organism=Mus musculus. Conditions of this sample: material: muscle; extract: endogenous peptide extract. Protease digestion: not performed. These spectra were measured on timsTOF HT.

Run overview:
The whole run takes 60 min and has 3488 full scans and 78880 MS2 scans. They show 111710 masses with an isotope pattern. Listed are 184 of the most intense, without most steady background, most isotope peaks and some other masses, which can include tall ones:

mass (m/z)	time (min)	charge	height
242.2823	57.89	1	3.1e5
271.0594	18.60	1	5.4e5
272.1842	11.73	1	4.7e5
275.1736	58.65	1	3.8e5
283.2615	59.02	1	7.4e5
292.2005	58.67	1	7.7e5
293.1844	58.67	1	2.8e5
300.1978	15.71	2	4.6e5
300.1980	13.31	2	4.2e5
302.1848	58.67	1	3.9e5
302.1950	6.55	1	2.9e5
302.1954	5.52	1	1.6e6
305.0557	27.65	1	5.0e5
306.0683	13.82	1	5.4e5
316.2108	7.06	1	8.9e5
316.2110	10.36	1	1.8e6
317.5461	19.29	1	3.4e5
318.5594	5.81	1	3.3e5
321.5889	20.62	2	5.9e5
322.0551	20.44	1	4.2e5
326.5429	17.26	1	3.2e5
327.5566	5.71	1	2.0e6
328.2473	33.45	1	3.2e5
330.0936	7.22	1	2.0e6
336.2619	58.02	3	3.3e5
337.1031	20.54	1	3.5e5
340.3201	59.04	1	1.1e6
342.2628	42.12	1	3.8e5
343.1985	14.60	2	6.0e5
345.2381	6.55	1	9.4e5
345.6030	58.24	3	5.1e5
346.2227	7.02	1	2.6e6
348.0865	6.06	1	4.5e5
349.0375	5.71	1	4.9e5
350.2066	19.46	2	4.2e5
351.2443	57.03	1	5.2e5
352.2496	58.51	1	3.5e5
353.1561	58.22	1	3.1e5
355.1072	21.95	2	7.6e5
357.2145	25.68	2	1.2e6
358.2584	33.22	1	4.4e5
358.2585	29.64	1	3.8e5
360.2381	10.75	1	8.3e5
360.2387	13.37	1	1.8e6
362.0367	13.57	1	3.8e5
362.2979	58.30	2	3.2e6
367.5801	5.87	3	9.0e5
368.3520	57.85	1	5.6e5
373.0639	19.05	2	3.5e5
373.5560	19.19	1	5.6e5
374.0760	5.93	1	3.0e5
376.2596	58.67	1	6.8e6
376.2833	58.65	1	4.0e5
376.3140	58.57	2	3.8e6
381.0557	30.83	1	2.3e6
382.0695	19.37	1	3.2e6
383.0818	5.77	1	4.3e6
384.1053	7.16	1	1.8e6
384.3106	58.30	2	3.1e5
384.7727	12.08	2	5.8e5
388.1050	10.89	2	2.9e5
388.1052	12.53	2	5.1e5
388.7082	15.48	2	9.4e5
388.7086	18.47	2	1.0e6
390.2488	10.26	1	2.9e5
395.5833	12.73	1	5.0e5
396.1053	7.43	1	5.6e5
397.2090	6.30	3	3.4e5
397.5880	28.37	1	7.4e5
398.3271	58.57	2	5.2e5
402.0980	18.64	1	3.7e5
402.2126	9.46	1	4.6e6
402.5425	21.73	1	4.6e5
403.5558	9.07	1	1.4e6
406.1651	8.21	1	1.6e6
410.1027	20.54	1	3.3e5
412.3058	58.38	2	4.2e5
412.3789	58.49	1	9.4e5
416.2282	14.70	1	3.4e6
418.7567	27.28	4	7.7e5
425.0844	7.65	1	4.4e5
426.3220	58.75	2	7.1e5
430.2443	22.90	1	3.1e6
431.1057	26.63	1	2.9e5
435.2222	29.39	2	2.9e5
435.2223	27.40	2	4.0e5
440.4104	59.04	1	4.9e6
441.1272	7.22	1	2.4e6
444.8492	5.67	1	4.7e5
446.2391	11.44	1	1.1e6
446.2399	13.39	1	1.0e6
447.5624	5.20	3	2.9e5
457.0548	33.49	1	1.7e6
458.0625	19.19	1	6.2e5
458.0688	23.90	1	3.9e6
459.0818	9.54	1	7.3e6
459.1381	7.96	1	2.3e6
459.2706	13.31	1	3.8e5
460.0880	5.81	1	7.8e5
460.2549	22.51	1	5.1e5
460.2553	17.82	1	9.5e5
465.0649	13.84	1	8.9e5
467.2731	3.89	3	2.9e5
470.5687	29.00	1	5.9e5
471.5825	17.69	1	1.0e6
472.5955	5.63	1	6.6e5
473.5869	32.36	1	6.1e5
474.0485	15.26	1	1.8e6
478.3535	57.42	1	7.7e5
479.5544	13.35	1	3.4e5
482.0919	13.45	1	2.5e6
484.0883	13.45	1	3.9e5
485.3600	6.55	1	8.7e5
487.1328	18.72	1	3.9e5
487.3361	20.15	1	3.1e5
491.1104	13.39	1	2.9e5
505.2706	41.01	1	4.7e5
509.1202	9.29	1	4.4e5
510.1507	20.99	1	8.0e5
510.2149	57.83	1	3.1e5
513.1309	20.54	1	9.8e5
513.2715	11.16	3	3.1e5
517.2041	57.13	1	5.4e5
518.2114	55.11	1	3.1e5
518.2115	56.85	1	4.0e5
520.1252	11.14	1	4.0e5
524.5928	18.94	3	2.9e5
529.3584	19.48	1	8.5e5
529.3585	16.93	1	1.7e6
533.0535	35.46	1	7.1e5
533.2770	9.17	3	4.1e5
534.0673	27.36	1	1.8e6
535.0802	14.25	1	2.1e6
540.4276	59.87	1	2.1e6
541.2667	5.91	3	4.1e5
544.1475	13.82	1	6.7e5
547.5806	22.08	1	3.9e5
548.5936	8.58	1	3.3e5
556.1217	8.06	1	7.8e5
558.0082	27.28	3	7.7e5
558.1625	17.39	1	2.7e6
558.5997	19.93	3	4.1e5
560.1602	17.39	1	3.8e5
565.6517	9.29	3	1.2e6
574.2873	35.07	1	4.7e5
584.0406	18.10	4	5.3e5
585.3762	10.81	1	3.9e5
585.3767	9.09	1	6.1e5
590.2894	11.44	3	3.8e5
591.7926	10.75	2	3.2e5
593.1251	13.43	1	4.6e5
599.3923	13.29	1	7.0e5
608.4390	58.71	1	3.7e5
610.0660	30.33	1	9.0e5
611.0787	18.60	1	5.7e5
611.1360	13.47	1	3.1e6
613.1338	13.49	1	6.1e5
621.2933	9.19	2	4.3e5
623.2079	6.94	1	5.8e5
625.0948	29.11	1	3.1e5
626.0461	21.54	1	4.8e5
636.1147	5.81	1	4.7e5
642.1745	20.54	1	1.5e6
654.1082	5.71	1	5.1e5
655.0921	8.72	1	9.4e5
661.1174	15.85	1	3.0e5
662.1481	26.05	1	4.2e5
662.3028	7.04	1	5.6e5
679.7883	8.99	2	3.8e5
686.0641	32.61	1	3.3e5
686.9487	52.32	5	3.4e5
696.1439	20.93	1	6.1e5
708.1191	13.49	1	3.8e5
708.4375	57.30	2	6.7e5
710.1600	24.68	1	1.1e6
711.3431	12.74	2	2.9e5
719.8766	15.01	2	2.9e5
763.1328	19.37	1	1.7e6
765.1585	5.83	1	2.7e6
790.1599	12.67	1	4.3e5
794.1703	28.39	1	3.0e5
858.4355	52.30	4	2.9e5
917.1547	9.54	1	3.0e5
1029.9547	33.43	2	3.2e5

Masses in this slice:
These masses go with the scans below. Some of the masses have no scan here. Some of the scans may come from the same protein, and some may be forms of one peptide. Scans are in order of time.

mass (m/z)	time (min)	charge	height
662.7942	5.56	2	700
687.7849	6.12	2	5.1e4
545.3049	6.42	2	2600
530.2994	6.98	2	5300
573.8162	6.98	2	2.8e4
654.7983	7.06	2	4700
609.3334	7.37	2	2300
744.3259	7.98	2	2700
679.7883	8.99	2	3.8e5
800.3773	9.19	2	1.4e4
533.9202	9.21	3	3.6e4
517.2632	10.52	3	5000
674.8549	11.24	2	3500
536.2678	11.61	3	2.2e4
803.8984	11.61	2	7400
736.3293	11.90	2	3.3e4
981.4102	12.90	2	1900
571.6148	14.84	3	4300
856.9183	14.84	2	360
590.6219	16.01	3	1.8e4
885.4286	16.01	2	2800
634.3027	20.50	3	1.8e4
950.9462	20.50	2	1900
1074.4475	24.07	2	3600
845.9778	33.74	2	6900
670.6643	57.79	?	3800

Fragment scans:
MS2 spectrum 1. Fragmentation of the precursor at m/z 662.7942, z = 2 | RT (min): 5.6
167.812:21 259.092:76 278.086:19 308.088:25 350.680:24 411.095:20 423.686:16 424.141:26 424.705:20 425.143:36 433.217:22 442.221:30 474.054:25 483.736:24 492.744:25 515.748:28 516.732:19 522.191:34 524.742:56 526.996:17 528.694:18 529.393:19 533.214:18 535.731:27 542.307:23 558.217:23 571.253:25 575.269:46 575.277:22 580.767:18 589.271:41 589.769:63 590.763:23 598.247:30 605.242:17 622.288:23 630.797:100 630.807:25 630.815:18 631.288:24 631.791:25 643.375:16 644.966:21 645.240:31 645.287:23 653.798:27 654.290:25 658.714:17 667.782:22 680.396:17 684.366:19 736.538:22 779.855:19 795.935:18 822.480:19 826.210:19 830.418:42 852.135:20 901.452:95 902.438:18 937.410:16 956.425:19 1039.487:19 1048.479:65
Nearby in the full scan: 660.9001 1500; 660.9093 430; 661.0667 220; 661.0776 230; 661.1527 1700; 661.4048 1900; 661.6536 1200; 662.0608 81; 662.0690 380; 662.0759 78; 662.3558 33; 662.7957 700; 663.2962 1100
Peaks accounted for: y2-H2O 259.092; y3 424.141; b11-H2O²⁺ 442.221; b12-H2O²⁺ 515.748; b12²⁺ 524.742; b6 542.307; b13²⁺ 589.271; prec-CH4SO²⁺ 630.797; prec-H2O²⁺ 653.798; prec-NH3²⁺ 654.290; b10 830.418; b11 901.452; b12 1048.479
Suggested sequence: IRAGGSGSGSAM[+15.9949]EE 0.90

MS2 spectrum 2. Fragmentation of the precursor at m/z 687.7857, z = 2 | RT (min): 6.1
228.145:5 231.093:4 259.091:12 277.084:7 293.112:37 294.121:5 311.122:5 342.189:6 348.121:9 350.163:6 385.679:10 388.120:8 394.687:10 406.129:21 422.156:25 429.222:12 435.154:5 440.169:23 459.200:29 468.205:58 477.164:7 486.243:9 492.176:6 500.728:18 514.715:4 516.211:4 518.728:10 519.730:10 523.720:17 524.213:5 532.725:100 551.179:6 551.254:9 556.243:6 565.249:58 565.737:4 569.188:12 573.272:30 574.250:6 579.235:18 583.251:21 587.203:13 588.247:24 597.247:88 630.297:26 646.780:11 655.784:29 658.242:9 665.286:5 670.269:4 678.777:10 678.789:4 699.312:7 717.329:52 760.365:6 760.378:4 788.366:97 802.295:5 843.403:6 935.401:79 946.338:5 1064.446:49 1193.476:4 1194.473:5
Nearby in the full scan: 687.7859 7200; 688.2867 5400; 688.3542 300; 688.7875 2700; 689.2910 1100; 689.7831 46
Peaks accounted for: b2 228.145; internal-EE 259.091; internal-M[+15.9949]E 277.084; y2-H2O 293.112; y2 311.122; b4 342.189; internal-AM[+15.9949]E 348.121; b9-H2O²⁺ 350.163; b10-H2O²⁺ 385.679; internal-M[+15.9949]EE-H2O 388.120; b10²⁺ 394.687; internal-M[+15.9949]EE 406.129; y3-H2O 422.156; b5 429.222; internal-SAM[+15.9949]E 435.154; y3 440.169; b11-H2O²⁺ 459.200; b11²⁺ 468.205; internal-AM[+15.9949]EE 477.164; b6 486.243; b12-H2O²⁺ 523.720; b12-NH3²⁺ 524.213; b12²⁺ 532.725; b7-NH3 556.243; y4-H2O 569.188; b7 573.272; y4 587.203; b13-H2O²⁺ 588.247; b13²⁺ 597.247; b8 630.297; prec-CH4SO²⁺ 655.784; y5 658.242; prec-H2O²⁺ 678.777; b9-H2O 699.312; b9 717.329; b10 788.366; y7 802.295; b11 935.401; y9 946.338; b12 1064.446; b13 1193.476; b13 iso1 1194.473
Suggested sequence: RAGGSGSGSAM[+15.9949]EEY 0.99

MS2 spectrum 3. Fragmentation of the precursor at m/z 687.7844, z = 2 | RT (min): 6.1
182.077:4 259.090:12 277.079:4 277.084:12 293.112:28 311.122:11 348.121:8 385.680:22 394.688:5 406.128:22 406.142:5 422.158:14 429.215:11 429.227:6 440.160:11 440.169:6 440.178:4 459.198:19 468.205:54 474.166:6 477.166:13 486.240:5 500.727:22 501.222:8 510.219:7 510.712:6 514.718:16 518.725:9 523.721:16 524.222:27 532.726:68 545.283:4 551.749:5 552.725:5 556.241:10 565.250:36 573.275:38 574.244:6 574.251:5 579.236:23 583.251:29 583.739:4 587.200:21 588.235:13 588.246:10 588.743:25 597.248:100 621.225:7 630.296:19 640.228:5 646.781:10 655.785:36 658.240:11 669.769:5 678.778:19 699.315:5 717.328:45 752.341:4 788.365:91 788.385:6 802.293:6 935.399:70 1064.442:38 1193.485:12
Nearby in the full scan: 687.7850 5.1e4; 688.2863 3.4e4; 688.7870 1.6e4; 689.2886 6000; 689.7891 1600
The same precursor as scan 2 and at about the same time. Shared peaks include that scan's b12²⁺, b13, b13²⁺, y2, y3, y4, y5 and y7.
Peaks accounted for: internal-M[+15.9949]E 277.084; y2-H2O 293.112; y2 311.122; internal-AM[+15.9949]E 348.121; b10-H2O²⁺ 385.680; b10²⁺ 394.688; internal-M[+15.9949]EE 406.128; y3-H2O 422.158; y3 440.169; b11-H2O²⁺ 459.198; b11²⁺ 468.205; internal-AM[+15.9949]EE 477.166; b6 486.240; b12-H2O²⁺ 523.721; b12²⁺ 532.726; a7 545.283; b7 573.275; y4 587.200; b13-H2O²⁺ 588.246; b13²⁺ 597.248; b8 630.296; y5-H2O 640.228; prec-CH4SO²⁺ 655.785; y5 658.240; prec-H2O²⁺ 678.778; b9-H2O 699.315; b9 717.328; b10 788.365; y7 802.293; b11 935.399; b12 1064.442; b13 1193.485
Suggested sequence: RAGGSGSGSAM[+15.9949]EEY 0.99

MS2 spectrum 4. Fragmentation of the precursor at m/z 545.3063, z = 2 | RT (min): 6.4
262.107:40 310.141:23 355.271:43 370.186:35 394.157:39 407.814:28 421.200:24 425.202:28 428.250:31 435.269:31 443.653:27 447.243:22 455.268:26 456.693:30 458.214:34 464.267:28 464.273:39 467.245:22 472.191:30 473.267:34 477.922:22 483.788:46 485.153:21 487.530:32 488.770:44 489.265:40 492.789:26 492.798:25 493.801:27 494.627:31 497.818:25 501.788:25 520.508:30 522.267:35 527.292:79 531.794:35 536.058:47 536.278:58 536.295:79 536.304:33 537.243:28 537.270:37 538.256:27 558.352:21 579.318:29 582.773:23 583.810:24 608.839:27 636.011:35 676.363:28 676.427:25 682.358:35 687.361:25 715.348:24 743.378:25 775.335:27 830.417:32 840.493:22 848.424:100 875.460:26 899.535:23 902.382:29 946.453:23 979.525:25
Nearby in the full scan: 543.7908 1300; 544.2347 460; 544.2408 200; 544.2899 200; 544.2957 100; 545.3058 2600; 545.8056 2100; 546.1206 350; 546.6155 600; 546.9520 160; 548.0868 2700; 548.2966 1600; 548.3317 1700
Peaks accounted for: b3 355.271; y5 394.157; b10-H2O²⁺ 455.268; b10²⁺ 464.273; prec-H2O²⁺ 536.295; y10-H2O 830.417; y10 848.424
Suggested sequence: IKIRAGGSGSGS 0.99

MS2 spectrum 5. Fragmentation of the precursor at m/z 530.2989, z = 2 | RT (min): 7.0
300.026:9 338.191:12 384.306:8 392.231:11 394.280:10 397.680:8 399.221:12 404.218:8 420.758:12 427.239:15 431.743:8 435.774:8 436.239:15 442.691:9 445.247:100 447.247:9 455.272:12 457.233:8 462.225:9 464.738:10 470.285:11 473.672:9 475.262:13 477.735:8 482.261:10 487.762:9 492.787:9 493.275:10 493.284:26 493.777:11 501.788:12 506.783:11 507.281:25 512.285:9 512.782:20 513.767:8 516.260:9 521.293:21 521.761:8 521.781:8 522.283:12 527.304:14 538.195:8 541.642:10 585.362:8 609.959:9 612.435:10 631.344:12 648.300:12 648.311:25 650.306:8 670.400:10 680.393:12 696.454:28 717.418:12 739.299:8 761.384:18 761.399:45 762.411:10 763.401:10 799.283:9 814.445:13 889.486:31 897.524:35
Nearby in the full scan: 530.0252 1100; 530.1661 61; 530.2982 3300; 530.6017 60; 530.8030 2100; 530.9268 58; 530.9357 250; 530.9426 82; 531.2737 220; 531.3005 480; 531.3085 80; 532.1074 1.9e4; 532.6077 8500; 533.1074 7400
Peaks accounted for: b4-H2O 394.280; b9²⁺ 420.758; y10-H2O²⁺ 436.239; y10²⁺ 445.247; b11²⁺ 492.787; y11-NH3²⁺ 493.275; y11-NH3²⁺ iso1 493.777; y11²⁺ 501.788; prec-H2O²⁺ 521.293; prec-NH3²⁺ 521.781; y8 648.311; b7 696.454; y9 761.384; y10 889.486; b10 897.524
Suggested sequence: GIKIRAGGSGSG 0.99

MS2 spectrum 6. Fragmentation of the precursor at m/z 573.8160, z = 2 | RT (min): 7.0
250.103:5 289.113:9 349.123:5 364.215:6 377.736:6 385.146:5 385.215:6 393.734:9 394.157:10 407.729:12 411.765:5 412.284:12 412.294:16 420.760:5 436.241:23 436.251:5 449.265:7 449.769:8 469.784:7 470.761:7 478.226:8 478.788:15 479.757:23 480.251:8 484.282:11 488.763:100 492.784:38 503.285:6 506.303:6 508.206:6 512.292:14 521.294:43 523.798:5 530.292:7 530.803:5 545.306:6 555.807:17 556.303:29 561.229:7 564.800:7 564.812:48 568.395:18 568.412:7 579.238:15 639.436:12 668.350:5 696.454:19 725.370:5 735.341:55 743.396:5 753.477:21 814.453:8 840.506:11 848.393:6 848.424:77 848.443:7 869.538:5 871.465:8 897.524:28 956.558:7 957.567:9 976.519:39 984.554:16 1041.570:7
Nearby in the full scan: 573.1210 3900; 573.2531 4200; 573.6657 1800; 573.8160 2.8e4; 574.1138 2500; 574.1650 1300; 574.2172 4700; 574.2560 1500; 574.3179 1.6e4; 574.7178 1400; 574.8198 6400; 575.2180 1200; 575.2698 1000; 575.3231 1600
Against scan 4, this peptide measures about 57.02 Da heavier. The peaks in common include scan 4's y5 and y10. Moved by the same mass, divided by the ion's charge: that scan's b3 to 412.294 (b4 here), b10²⁺ to 492.784 (b11²⁺ here).
Peaks accounted for: y3 250.103; y4-H2O 289.113; y5 394.157; b4 412.294; b9²⁺ 420.760; b10²⁺ 449.265; b10²⁺ iso1 449.769; y11-H2O²⁺ 479.757; y11-NH3²⁺ 480.251; y11²⁺ 488.763; b11²⁺ 492.784; y7 508.206; b12-H2O²⁺ 512.292; b12²⁺ 521.294; y12²⁺ 545.306; y8-H2O 561.229; prec-H2O²⁺ 564.812; b5 568.395; y8 579.238; b6 639.436; b7 696.454; y9 735.341; b8 753.477; b9 840.506; y10 848.424; a10 869.538; b10 897.524; y11 976.519; b11 984.554; b12 1041.570
Suggested sequence: GIKIRAGGSGSGS 0.99

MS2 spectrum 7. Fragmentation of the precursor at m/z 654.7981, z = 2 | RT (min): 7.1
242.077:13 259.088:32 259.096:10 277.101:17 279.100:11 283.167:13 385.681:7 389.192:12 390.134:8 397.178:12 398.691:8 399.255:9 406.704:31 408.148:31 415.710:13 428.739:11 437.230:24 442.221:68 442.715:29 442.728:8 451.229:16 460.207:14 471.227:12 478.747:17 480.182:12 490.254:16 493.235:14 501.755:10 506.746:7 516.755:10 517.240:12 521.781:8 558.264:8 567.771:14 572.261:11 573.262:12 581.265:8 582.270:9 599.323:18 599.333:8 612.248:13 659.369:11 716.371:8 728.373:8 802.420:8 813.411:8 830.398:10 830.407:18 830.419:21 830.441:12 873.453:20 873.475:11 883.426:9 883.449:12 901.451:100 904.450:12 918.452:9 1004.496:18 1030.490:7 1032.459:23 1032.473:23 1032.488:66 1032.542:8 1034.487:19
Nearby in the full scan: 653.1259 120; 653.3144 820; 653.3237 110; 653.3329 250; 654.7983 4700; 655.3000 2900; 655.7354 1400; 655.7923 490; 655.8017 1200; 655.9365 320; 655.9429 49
Against scan 1, the neutral mass is about 15.99 Da lighter. Recurring here: that scan's b10 and b11. Shifted by that mass, divided by the ion's charge: that scan's b12 to 1032.488, b12²⁺ to 516.755, b13²⁺ to 581.265, y3 to 408.148.
Peaks accounted for: y2-H2O 259.096; y2 277.101; y3-H2O 390.134; b10-H2O²⁺ 406.704; y3 408.148; b10²⁺ 415.710; b11-H2O²⁺ 442.221; b11-NH3²⁺ 442.715; b11²⁺ 451.229; b12²⁺ 516.755; b13-H2O²⁺ 572.261; b13²⁺ 581.265; b7 599.323; a10 802.420; b10 830.407; a11 873.453; b11-H2O 883.449; b11 901.451; a12 1004.496; b12 1032.488
Suggested sequence: IRAGGSGSGSAMEE 0.90

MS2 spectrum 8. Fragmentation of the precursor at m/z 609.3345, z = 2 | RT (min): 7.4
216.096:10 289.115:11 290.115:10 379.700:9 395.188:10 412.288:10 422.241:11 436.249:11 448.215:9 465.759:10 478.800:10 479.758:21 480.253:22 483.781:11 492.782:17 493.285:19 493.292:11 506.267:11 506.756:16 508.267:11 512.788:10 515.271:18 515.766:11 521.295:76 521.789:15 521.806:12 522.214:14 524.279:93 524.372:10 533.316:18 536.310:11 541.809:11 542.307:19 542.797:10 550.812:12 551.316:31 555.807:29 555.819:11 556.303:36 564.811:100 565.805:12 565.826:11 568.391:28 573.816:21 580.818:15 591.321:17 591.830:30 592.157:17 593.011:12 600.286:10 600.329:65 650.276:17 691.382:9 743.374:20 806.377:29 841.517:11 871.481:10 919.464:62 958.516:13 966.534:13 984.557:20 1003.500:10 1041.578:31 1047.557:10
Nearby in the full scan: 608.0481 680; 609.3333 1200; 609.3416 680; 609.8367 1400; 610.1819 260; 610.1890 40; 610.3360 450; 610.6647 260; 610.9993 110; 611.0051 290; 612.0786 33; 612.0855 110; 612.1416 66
Relative to scan 6, this peptide measures about 71.04 Da heavier. Shared peaks include that scan's b4, b5, b11, b11²⁺, b12 and b12²⁺. Moved by the same mass, divided by the ion's charge: scan 6's y8 to 650.276 (y9 here), y9 to 806.377 (y10 here), y10 to 919.464 (y11 here), y11 to 1047.557 (y12 here), y11²⁺ to 524.279 (y12²⁺ here).
Peaks accounted for: y3-H2O 216.096; internal-GSGS 289.115; b4 412.288; b11-H2O²⁺ 483.781; b11²⁺ 492.782; b11²⁺ iso1 493.285; b12-NH3²⁺ 512.788; y12-H2O²⁺ 515.271; y12-NH3²⁺ 515.766; b12²⁺ 521.295; y7 522.214; y12²⁺ 524.279; b13-H2O²⁺ 555.807; b13-NH3²⁺ 556.303; b13²⁺ 564.811; b5 568.391; y13²⁺ 580.818; prec-H2O²⁺ 600.329; y9 650.276; y10 806.377; y11 919.464; b11-H2O 966.534; b11 984.557; b12 1041.578; y12 1047.557
Suggested sequence: GIKIRAGGSGSGSA 0.99

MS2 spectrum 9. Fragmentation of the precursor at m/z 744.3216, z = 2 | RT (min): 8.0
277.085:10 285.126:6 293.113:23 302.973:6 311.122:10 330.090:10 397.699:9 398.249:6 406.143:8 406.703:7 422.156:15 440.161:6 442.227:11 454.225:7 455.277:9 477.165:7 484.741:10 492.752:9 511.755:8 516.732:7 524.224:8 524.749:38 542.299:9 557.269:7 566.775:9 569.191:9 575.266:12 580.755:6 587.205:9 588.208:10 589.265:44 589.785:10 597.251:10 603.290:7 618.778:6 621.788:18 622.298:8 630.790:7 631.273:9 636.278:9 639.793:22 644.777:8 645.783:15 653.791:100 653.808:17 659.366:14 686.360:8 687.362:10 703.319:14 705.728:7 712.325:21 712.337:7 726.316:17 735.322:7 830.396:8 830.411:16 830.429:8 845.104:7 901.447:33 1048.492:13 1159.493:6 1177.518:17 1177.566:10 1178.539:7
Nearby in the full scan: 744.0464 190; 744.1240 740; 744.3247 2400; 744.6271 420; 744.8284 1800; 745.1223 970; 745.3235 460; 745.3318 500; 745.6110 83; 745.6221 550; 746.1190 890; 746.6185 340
Against scan 2, this peptide measures about 113.07 Da heavier. Recurring here: scan 2's y2, y3 and y4. Shifted by that mass: scan 2's b5 to 542.299 (b6 here), b7 to 686.360 (b8 here), b9 to 830.411 (b10 here), b10 to 901.447 (b11 here), b11 to 1048.492 (b12 here).
Peaks accounted for: internal-M[+15.9949]E 277.085; y2-H2O 293.113; y2 311.122; b4 398.249; b10-H2O²⁺ 406.703; y3-H2O 422.156; y3 440.161; b11-H2O²⁺ 442.227; b5 455.277; internal-AM[+15.9949]EE 477.165; b12²⁺ 524.749; b6 542.299; y4-H2O 569.191; b13-NH3²⁺ 580.755; y4 587.205; b13²⁺ 589.265; b14-H2O²⁺ 644.777; b14²⁺ 653.791; b8 686.360; prec-CH4SO²⁺ 712.325; prec-H2O²⁺ 735.322; b10 830.411; b11 901.447; b12 1048.492; b13-H2O 1159.493; b13 1177.518
Suggested sequence: IRAGGSGSGSAM[+15.9949]EEY 0.99

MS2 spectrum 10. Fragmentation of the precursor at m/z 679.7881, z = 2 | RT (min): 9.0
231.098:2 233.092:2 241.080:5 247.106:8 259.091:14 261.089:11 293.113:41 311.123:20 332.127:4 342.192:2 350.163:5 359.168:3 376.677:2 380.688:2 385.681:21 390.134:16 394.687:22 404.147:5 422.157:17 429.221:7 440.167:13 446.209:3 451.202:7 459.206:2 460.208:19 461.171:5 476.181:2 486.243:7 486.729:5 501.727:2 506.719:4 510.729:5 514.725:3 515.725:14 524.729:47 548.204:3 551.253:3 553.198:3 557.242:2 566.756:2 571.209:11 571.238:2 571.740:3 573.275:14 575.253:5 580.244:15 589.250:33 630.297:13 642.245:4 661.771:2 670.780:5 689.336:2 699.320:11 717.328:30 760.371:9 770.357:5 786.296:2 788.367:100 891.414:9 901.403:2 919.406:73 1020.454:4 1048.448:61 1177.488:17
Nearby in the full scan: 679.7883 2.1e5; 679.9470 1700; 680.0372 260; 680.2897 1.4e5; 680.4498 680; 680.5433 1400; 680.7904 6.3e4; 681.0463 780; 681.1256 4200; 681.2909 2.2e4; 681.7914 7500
Relative to scan 3, this peptide measures about 15.99 Da lighter. The peaks in common include scan 3's b6, b7, b8, b9, b10, b10²⁺, y2 and y3. Shifted by that mass, divided by the ion's charge: scan 3's b11 to 919.406, b11²⁺ to 460.208, b12 to 1048.448, b12²⁺ to 524.729, b13 to 1177.488.
Peaks accounted for: internal-EE-CO 231.098; internal-EE 259.091; internal-ME 261.089; y2-H2O 293.113; y2 311.123; internal-AME 332.127; b4 342.192; b9-H2O²⁺ 350.163; b9²⁺ 359.168; b10-H2O²⁺ 385.681; internal-MEE 390.134; b10²⁺ 394.687; y3-H2O 422.157; b5 429.221; y3 440.167; b11-H2O²⁺ 451.202; b11²⁺ 460.208; internal-AMEE 461.171; b6 486.243; b12-H2O²⁺ 515.725; b12²⁺ 524.729; y4-H2O 553.198; y4 571.209; b7 573.275; b13-H2O²⁺ 580.244; b13²⁺ 589.250; b8 630.297; y5 642.245; prec-H2O²⁺ 670.780; a9 689.336; b9-H2O 699.320; b9 717.328; a10 760.371; b10-H2O 770.357; y7 786.296; b10 788.367; a11 891.414; b11-H2O 901.403; b11 919.406; a12 1020.454; b12 1048.448; b13 1177.488
Suggested sequence: RAGGSGSGSAMEEY 0.99

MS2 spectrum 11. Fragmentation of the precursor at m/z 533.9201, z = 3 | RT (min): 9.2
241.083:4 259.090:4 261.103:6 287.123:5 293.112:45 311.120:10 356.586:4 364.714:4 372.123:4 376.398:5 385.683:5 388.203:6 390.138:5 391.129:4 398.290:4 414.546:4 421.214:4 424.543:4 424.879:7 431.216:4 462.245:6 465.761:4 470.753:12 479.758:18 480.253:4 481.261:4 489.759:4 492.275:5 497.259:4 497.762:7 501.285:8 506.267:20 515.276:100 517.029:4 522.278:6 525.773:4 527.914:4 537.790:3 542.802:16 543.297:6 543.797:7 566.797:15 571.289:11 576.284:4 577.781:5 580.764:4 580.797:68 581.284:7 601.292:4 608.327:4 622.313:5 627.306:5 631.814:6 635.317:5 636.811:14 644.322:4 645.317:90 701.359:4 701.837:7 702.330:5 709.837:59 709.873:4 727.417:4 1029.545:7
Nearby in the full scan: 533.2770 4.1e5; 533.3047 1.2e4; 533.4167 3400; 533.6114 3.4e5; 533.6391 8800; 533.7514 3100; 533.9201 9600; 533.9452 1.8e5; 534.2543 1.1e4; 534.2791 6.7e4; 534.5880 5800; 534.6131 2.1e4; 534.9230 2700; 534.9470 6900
Against scan 10, the neutral mass is about 241.18 Da heavier. Recurring here: scan 10's y2. Shifted by that mass, divided by the ion's charge: scan 10's b6 to 727.417 (b8 here), b9²⁺ to 479.758 (b11²⁺ here), b10 to 1029.545 (b12 here), b10²⁺ to 515.276 (b12²⁺ here), b11²⁺ to 580.797 (b13²⁺ here).
Peaks accounted for: y2-H2O 293.112; y2 311.120; b3 398.290; b11-H2O²⁺ 470.753; b11²⁺ 479.758; b12-H2O²⁺ 506.267; b12²⁺ 515.276; prec-H2O³⁺ 527.914; b13²⁺ 580.797; b14-NH3²⁺ 636.811; b14²⁺ 645.317; b15²⁺ 709.837; b8 727.417; b12 1029.545
Suggested sequence: KIRAGGSGSGSAMEEY 0.90

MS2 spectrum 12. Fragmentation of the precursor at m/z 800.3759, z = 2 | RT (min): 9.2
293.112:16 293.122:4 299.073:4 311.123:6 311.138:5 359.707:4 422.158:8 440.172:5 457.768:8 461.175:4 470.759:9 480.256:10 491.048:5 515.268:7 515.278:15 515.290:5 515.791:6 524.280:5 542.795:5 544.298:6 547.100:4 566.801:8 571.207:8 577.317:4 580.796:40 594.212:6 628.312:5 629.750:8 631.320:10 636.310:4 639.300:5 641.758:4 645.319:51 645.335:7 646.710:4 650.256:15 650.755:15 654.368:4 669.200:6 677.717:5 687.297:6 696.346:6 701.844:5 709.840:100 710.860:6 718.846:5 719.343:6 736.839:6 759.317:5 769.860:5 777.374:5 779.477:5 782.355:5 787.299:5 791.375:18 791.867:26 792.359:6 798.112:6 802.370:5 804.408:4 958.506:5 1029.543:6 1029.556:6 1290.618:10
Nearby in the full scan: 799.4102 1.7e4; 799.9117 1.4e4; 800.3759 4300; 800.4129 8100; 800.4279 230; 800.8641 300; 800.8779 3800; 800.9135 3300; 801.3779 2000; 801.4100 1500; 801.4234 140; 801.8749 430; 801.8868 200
Same neutral mass as scan 11, at another charge and at about the same time. Recurring here: that scan's b12, b12²⁺, b13²⁺, b14²⁺, b15²⁺ and y2.
Peaks accounted for: y2-H2O 293.112; y2 311.123; y3-H2O 422.158; y3 440.172; b11-H2O²⁺ 470.759; b12²⁺ 515.278; y4 571.207; b13²⁺ 580.796; b14-H2O²⁺ 636.310; b14²⁺ 645.319; b15²⁺ 709.840; prec-H2O²⁺ 791.375; prec-NH3²⁺ 791.867; b11 958.506; b12 1029.543
Suggested sequence: KIRAGGSGSGSAMEEY 0.90

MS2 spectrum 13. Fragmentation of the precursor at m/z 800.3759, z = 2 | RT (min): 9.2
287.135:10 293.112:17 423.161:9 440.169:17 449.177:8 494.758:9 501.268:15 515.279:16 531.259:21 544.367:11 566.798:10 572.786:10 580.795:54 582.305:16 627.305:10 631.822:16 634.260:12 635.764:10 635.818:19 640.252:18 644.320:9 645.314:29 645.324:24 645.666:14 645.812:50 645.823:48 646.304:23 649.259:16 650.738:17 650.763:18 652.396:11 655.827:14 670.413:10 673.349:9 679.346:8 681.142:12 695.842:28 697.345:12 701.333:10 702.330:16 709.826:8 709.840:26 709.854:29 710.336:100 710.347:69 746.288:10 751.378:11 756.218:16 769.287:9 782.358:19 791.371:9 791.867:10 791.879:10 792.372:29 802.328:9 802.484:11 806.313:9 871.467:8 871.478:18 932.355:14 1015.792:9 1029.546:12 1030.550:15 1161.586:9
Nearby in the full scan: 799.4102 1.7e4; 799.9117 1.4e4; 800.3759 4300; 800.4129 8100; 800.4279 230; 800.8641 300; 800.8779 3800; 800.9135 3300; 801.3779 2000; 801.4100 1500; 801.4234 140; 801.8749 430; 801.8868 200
The same precursor as scan 12 and at about the same time. The peaks in common include that scan's b12, b12²⁺, b13²⁺, b14²⁺, b15²⁺ and y3.
Peaks accounted for: y2-H2O 293.112; y3 440.169; b12²⁺ 515.279; b13²⁺ 580.795; b14²⁺ 645.314; b7-H2O 652.396; b7 670.413; b15-NH3²⁺ 701.333; b15²⁺ 709.840; prec-H2O²⁺ 791.371; prec-NH3²⁺ 791.867; prec-H2O²⁺ iso1 791.879; b10 871.478; b12 1029.546; b12 iso1 1030.550
Suggested sequence: KIRAGGSGSGSAMEEY 0.90

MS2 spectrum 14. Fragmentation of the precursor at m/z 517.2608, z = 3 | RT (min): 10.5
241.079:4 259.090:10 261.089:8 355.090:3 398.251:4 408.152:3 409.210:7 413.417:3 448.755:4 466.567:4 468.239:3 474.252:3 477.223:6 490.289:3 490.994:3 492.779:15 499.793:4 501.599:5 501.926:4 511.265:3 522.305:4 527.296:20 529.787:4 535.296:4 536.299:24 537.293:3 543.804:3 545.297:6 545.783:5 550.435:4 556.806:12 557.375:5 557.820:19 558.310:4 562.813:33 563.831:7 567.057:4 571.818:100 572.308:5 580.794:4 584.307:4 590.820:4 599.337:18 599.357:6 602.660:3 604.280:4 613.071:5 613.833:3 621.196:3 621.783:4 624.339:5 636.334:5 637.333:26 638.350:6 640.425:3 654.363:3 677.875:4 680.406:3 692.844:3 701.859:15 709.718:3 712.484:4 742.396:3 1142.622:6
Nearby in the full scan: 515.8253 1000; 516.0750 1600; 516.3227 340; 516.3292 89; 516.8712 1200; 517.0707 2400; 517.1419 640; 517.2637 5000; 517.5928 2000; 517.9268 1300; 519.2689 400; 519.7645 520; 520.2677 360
Against scan 7, this peptide measures about 241.18 Da heavier. Shifted by that mass, divided by the ion's charge: that scan's b10²⁺ to 536.299 (b12²⁺ here), b11 to 1142.622 (b13 here), b11²⁺ to 571.818 (b13²⁺ here), b12²⁺ to 637.333 (b14²⁺ here), b13²⁺ to 701.859 (b15²⁺ here).
Peaks accounted for: y2-H2O 259.090; internal-ME 261.089; internal-IRAG 398.251; b11²⁺ 492.779; prec-H2O³⁺ 511.265; b12-H2O²⁺ 527.296; b12²⁺ 536.299; b13-H2O²⁺ 562.813; b13²⁺ 571.818; b14²⁺ 637.333; b15-H2O²⁺ 692.844; b15²⁺ 701.859; b13 1142.622
Suggested sequence: IKIRAGGSGSGSAMEE 0.90

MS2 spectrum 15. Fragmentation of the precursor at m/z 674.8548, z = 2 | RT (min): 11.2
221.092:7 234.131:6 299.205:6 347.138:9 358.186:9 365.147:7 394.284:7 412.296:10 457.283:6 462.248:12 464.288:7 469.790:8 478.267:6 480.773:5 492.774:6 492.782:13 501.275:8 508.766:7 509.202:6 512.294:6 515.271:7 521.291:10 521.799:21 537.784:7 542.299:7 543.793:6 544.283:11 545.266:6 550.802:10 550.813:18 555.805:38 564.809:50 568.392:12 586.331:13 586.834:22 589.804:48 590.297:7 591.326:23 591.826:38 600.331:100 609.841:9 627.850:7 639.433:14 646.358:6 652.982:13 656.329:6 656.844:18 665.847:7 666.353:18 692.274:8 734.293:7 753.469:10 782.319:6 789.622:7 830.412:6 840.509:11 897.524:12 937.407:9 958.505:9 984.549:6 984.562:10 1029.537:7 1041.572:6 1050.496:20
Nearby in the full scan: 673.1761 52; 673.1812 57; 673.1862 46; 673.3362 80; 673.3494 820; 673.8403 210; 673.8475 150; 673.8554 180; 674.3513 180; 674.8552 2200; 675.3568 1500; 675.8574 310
Relative to scan 8, this peptide measures about 131.04 Da heavier. The peaks in common include scan 8's b4, b5, b11, b11²⁺, b12, b12²⁺ and b13²⁺. Shifted by that mass, divided by the ion's charge: that scan's y10 to 937.407 (y11 here), y11 to 1050.496 (y12 here), y12²⁺ to 589.804 (y13²⁺ here).
Peaks accounted for: y2 221.092; b3 299.205; y4-H2O 347.138; y4 365.147; b4-H2O 394.284; b4 412.296; b11²⁺ 492.782; y6 509.202; b12-H2O²⁺ 512.294; b12²⁺ 521.291; b13-H2O²⁺ 555.805; b13²⁺ 564.809; b5 568.392; y13²⁺ 589.804; b14-H2O²⁺ 591.326; b14-NH3²⁺ 591.826; b14²⁺ 600.331; b6 639.433; prec-H2O²⁺ 665.847; prec-NH3²⁺ 666.353; y9-H2O 692.274; b8 753.469; b9 840.509; b10 897.524; y11 937.407; b11 984.562; b12 1041.572; y12 1050.496
Suggested sequence: GIKIRAGGSGSGSAM 0.99

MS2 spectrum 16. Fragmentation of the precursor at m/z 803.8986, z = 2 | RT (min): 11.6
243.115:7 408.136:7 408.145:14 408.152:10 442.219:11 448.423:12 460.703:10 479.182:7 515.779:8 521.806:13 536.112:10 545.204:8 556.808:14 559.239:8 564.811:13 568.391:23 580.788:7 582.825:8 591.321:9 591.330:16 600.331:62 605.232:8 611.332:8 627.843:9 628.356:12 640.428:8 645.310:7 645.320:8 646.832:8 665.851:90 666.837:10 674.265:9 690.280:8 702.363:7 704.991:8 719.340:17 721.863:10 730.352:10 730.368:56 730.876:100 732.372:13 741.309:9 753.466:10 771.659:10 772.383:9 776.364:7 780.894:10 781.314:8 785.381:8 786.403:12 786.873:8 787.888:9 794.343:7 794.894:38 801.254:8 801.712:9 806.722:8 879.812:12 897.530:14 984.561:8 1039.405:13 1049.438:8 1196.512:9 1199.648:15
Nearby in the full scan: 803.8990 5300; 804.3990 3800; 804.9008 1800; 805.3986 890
Relative to scan 14, the neutral mass is about 57.02 Da heavier. Moved by the same mass, divided by the ion's charge: that scan's b12²⁺ to 564.811 (b13²⁺ here), b13 to 1199.648 (b14 here), b13²⁺ to 600.331 (b14²⁺ here), b14²⁺ to 665.851 (b15²⁺ here), b15²⁺ to 730.368 (b16²⁺ here).
Peaks accounted for: y3 408.145; y4 479.182; b13²⁺ 564.811; b5 568.391; b14-H2O²⁺ 591.321; b14²⁺ 600.331; b15²⁺ 665.851; b16-NH3²⁺ 721.863; b16²⁺ 730.368; prec-H2O²⁺ 794.894; b10 897.530; b11 984.561; y12 1039.405; b14 1199.648
Suggested sequence: GIKIRAGGSGSGSAMEE 0.99

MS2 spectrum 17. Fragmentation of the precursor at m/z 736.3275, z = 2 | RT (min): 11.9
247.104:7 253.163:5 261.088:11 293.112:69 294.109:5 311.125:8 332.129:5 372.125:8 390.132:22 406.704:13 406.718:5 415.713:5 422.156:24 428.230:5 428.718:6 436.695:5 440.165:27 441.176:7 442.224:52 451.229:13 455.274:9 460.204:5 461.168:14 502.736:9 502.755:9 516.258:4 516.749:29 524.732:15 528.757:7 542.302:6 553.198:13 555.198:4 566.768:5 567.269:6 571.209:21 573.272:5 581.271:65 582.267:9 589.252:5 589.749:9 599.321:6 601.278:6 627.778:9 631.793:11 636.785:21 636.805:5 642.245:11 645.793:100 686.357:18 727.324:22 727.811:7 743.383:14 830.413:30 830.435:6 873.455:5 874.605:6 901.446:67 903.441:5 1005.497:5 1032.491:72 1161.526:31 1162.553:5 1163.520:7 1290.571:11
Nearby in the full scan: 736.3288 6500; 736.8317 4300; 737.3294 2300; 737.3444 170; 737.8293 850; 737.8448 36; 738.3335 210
Against scan 9, this peptide measures about 15.99 Da lighter. Recurring here: scan 9's b5, b6, b8, b10, b11, y2 and y3. Shifted by that mass, divided by the ion's charge: scan 9's b12 to 1032.491, b12²⁺ to 516.749, b13 to 1161.526, b13²⁺ to 581.271, b14²⁺ to 645.793.
Peaks accounted for: b2-NH3 253.163; y2-H2O 293.112; y2 311.125; internal-AME 332.129; internal-MEE-H2O 372.125; internal-MEE 390.132; b10-H2O²⁺ 406.704; b10²⁺ 415.713; y3-H2O 422.156; y3 440.165; b11-H2O²⁺ 442.224; b11²⁺ 451.229; b5 455.274; internal-AMEE 461.168; b12²⁺ 516.749; b6 542.302; y4-H2O 553.198; y4 571.209; b13²⁺ 581.271; b7 599.321; b14-H2O²⁺ 636.785; y5 642.245; b14²⁺ 645.793; b8 686.357; prec-H2O²⁺ 727.324; prec-NH3²⁺ 727.811; b9 743.383; b10 830.413; a11 873.455; b11 901.446; b12 1032.491; b13 1161.526; b14 1290.571
Suggested sequence: IRAGGSGSGSAMEEY 0.99

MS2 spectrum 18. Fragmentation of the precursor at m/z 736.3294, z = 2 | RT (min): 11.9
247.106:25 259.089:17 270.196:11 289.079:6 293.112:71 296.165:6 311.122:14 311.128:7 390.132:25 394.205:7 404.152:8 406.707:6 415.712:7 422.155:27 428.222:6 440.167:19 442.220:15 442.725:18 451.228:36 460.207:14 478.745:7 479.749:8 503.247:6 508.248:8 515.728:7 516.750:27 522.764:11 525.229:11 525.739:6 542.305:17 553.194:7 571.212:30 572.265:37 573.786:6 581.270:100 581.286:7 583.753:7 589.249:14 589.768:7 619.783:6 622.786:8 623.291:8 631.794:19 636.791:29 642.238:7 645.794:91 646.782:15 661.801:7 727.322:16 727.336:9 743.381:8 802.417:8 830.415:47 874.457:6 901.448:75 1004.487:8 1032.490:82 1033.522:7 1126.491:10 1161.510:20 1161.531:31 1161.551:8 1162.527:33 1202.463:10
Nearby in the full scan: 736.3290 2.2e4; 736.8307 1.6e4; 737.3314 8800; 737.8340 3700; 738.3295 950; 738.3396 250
The same precursor as scan 17 and at about the same time. Recurring here: that scan's b12²⁺, b13, b13²⁺, b14²⁺, y2, y3, y4 and y5.
Peaks accounted for: b2 270.196; y2-H2O 293.112; y2 311.122; internal-MEE 390.132; b10-H2O²⁺ 406.707; b10²⁺ 415.712; y3-H2O 422.155; y3 440.167; b11-H2O²⁺ 442.220; b11²⁺ 451.228; b12²⁺ 516.750; b6 542.305; y4-H2O 553.194; y4 571.212; b13-H2O²⁺ 572.265; b13²⁺ 581.270; b14-H2O²⁺ 636.791; y5 642.238; b14²⁺ 645.794; prec-H2O²⁺ 727.322; b9 743.381; a10 802.417; b10 830.415; b11 901.448; b12 1032.490; b13 1161.531; b13 iso1 1162.527; y13 1202.463
Suggested sequence: IRAGGSGSGSAMEEY 0.99

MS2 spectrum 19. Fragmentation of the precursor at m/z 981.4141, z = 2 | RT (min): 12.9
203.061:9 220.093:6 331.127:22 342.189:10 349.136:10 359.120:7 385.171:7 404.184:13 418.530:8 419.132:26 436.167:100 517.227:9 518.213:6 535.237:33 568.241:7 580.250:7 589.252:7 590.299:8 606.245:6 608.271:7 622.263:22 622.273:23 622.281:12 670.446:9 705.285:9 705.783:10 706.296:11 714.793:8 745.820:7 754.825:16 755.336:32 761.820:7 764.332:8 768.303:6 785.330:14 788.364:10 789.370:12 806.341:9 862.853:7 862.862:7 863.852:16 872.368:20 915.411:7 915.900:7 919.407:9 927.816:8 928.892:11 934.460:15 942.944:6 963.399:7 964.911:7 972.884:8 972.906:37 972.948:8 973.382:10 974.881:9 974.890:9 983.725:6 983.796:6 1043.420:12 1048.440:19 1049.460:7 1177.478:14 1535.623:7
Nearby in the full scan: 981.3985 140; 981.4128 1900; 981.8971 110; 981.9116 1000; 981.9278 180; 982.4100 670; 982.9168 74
Relative to scan 10, this peptide measures about 603.25 Da heavier. The peaks in common include that scan's b4, b10, b11, b12, b13 and b13²⁺. Moved by the same mass: scan 10's y3 to 1043.420 (y9 here).
Peaks accounted for: y2 220.093; y3-H2O 331.127; b4 342.189; y3 349.136; y4 436.167; y5-H2O 517.227; y5-NH3 518.213; y5 535.237; b13-H2O²⁺ 580.250; b13²⁺ 589.252; y6 622.263; b15-H2O²⁺ 705.285; b15-NH3²⁺ 705.783; b16-H2O²⁺ 754.825; y7-NH3 768.303; y7 785.330; b10 788.364; b18-H2O²⁺ 862.862; b11 919.407; b19²⁺ 928.892; prec-NH3²⁺ 972.906; y9 1043.420; b12 1048.440; b13 1177.478
Suggested sequence: RAGGSGSGSAMEEYSVSENS 0.99

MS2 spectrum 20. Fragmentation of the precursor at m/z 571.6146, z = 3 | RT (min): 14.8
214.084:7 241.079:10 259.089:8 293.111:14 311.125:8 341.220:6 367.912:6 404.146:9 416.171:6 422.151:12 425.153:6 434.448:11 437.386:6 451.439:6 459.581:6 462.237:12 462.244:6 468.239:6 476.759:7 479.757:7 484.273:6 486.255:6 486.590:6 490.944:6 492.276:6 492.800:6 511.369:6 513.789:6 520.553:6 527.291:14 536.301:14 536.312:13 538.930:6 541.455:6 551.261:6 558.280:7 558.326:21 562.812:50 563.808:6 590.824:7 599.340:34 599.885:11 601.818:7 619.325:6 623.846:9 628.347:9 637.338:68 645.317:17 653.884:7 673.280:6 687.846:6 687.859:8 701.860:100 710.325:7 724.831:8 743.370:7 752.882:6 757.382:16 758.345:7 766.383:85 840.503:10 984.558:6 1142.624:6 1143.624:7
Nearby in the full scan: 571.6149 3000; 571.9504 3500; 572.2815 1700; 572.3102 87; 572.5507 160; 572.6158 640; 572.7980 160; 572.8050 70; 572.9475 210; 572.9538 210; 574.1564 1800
Compared with scan 11, this peptide measures about 113.08 Da heavier. Shared peaks include scan 11's y2. Shifted by that mass, divided by the ion's charge: scan 11's b3 to 511.369 (b4 here), b8 to 840.503 (b9 here), b11²⁺ to 536.301 (b12²⁺ here), b12 to 1142.624 (b13 here), b13²⁺ to 637.338 (b14²⁺ here).
Peaks accounted for: y2-H2O 293.111; y2 311.125; y3-H2O 422.151; b11-NH3²⁺ 484.273; b4 511.369; b12-H2O²⁺ 527.291; b12²⁺ 536.301; b13-H2O²⁺ 562.812; b14²⁺ 637.338; b15²⁺ 701.860; b16-H2O²⁺ 757.382; b16²⁺ 766.383; b9 840.503; b11 984.558; b13 1142.624; b13 iso1 1143.624
Suggested sequence: IKIRAGGSGSGSAMEEY 0.99

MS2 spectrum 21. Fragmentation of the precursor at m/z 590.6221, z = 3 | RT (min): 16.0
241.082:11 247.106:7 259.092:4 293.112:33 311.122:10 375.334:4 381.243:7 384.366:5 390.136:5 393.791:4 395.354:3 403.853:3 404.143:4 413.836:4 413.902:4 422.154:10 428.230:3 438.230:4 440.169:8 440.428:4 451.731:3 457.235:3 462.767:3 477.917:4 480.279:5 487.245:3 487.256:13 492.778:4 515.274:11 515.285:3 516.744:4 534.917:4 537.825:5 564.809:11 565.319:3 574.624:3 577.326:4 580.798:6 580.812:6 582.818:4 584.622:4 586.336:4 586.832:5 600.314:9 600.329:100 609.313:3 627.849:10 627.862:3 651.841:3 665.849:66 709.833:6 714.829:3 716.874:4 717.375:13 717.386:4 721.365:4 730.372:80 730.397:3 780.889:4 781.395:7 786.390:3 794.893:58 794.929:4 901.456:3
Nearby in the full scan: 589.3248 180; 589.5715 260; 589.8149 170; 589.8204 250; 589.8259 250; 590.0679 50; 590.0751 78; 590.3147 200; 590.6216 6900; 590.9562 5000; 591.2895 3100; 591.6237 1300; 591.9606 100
Compared with scan 20, this peptide measures about 57.02 Da heavier. The peaks in common include scan 20's y2. Shifted by that mass, divided by the ion's charge: scan 20's b12²⁺ to 564.809 (b13²⁺ here), b14²⁺ to 665.849 (b15²⁺ here), b15²⁺ to 730.372 (b16²⁺ here), b16²⁺ to 794.893 (b17²⁺ here).
Peaks accounted for: internal-EE-H2O 241.082; internal-EE 259.092; y2-H2O 293.112; y2 311.122; internal-MEE 390.136; y3-H2O 422.154; y3 440.169; b11²⁺ 492.778; b13²⁺ 564.809; prec-H2O³⁺ 584.622; b14²⁺ 600.329; b15²⁺ 665.849; b16-H2O²⁺ 721.365; b16²⁺ 730.372; b17-NH3²⁺ 786.390; b17²⁺ 794.893
Suggested sequence: GIKIRAGGSGSGSAMEEY 0.90

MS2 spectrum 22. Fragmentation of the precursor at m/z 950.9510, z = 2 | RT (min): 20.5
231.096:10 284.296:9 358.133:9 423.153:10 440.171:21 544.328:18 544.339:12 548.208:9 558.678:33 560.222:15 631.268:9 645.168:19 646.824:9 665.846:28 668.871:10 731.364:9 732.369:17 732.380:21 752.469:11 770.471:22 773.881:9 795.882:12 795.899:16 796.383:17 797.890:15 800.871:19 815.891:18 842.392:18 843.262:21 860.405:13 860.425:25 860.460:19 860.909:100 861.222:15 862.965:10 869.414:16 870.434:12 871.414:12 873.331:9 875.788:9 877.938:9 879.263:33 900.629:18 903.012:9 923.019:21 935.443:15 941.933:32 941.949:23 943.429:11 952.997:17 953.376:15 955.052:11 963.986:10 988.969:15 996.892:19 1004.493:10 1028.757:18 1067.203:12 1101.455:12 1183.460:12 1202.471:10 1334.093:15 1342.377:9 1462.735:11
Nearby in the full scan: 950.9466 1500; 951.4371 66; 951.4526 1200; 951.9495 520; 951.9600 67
Against scan 21, the neutral mass is about 131.04 Da heavier. The peaks in common include scan 21's y3. Shifted by that mass, divided by the ion's charge: scan 21's b14²⁺ to 665.846 (b15²⁺ here), b15²⁺ to 731.364 (b16²⁺ here), b16²⁺ to 795.882 (b17²⁺ here), b17²⁺ to 860.405 (b18²⁺ here).
Peaks accounted for: y3 440.171; b15²⁺ 665.846; b16²⁺ 731.364; b7-H2O 752.469; b7 770.471; b17²⁺ 795.882; b17²⁺ iso1 796.383; b18²⁺ 860.405; y8 873.331; prec-H2O²⁺ 941.949; y13 1202.471
Suggested sequence: MGIKIRAGGSGSGSAMEEY 0.90

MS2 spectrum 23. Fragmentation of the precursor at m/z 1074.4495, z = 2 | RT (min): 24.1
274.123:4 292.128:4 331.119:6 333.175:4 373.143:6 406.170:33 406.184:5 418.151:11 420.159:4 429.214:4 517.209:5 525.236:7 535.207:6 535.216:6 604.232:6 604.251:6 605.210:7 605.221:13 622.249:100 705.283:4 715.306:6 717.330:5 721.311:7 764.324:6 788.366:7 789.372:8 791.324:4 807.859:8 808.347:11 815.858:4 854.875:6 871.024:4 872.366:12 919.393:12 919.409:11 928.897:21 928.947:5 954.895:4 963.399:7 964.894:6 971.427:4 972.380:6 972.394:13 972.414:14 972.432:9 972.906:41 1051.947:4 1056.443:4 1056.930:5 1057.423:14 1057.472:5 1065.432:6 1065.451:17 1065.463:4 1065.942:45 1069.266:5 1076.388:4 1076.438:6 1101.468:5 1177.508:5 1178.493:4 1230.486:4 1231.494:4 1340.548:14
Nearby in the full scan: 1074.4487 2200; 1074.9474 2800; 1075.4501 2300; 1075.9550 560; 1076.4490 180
Against scan 19, the neutral mass is about 186.07 Da heavier. The peaks in common include scan 19's b10, b11 and b19²⁺. Shifted by that mass: scan 19's y2 to 406.170 (y3 here), y3 to 535.216 (y4 here), y4 to 622.249 (y5 here), y5 to 721.311 (y6 here), y6 to 808.347 (y7 here).
Peaks accounted for: y2-H2O 274.123; y2 292.128; y3 406.170; b5 429.214; y4-H2O 517.209; y4 535.216; y5-H2O 604.232; y5-NH3 605.221; y5 622.249; b15-H2O²⁺ 705.283; b9 717.330; y6 721.311; b10 788.366; y7-NH3 791.324; y7 808.347; b11 919.409; b19²⁺ 928.897; b20-H2O²⁺ 963.399; y8 971.427; b20²⁺ 972.414; prec-H2O²⁺ 1065.451; prec-NH3²⁺ 1065.942; b13 1177.508; b14 1340.548
Suggested sequence: RAGGSGSGSAMEEYSVSENSW 0.99

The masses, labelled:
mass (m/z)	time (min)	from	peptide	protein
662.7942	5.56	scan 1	IRAGGSGSGSAM[+15.9949]EE	Svs5
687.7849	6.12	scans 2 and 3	RAGGSGSGSAM[+15.9949]EEY	Svs5
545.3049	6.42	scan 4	IKIRAGGSGSGS	Svs5
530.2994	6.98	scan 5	GIKIRAGGSGSG	Svs5
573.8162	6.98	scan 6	GIKIRAGGSGSGS	Svs5
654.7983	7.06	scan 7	IRAGGSGSGSAMEE	Svs5
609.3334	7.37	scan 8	GIKIRAGGSGSGSA	Svs5
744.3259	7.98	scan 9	IRAGGSGSGSAM[+15.9949]EEY	Svs5
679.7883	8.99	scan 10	RAGGSGSGSAMEEY	Svs5
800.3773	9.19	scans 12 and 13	KIRAGGSGSGSAMEEY	Svs5
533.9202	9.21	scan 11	KIRAGGSGSGSAMEEY	Svs5
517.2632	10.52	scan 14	IKIRAGGSGSGSAMEE	Svs5
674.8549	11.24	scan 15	GIKIRAGGSGSGSAM	Svs5
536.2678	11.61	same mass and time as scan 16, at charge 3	GIKIRAGGSGSGSAMEE	Svs5
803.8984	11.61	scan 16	GIKIRAGGSGSGSAMEE	Svs5
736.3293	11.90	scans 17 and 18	IRAGGSGSGSAMEEY	Svs5
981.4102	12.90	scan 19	RAGGSGSGSAMEEYSVSENS	Svs5
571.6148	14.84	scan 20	IKIRAGGSGSGSAMEEY	Svs5
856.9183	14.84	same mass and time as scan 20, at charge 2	IKIRAGGSGSGSAMEEY	Svs5
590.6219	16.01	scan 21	GIKIRAGGSGSGSAMEEY	Svs5
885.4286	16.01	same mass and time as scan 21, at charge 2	GIKIRAGGSGSGSAMEEY	Svs5
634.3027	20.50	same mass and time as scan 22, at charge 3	MGIKIRAGGSGSGSAMEEY	Svs5
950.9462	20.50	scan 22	MGIKIRAGGSGSGSAMEEY	Svs5
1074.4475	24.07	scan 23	RAGGSGSGSAMEEYSVSENSW	Svs5
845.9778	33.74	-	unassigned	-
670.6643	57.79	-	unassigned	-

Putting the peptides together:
- Scans 1, 2, 3, 4, 5, 6, 7, 8, 9, 10, 11, 12, 13, 14, 15, 16, 17, 18, 19, 20, 21, 22 and 23: 16 peptides of Seminal vesicle secretory protein 5 (Svs5, P30933). These scans cover residues 38-63 of its 122 residues.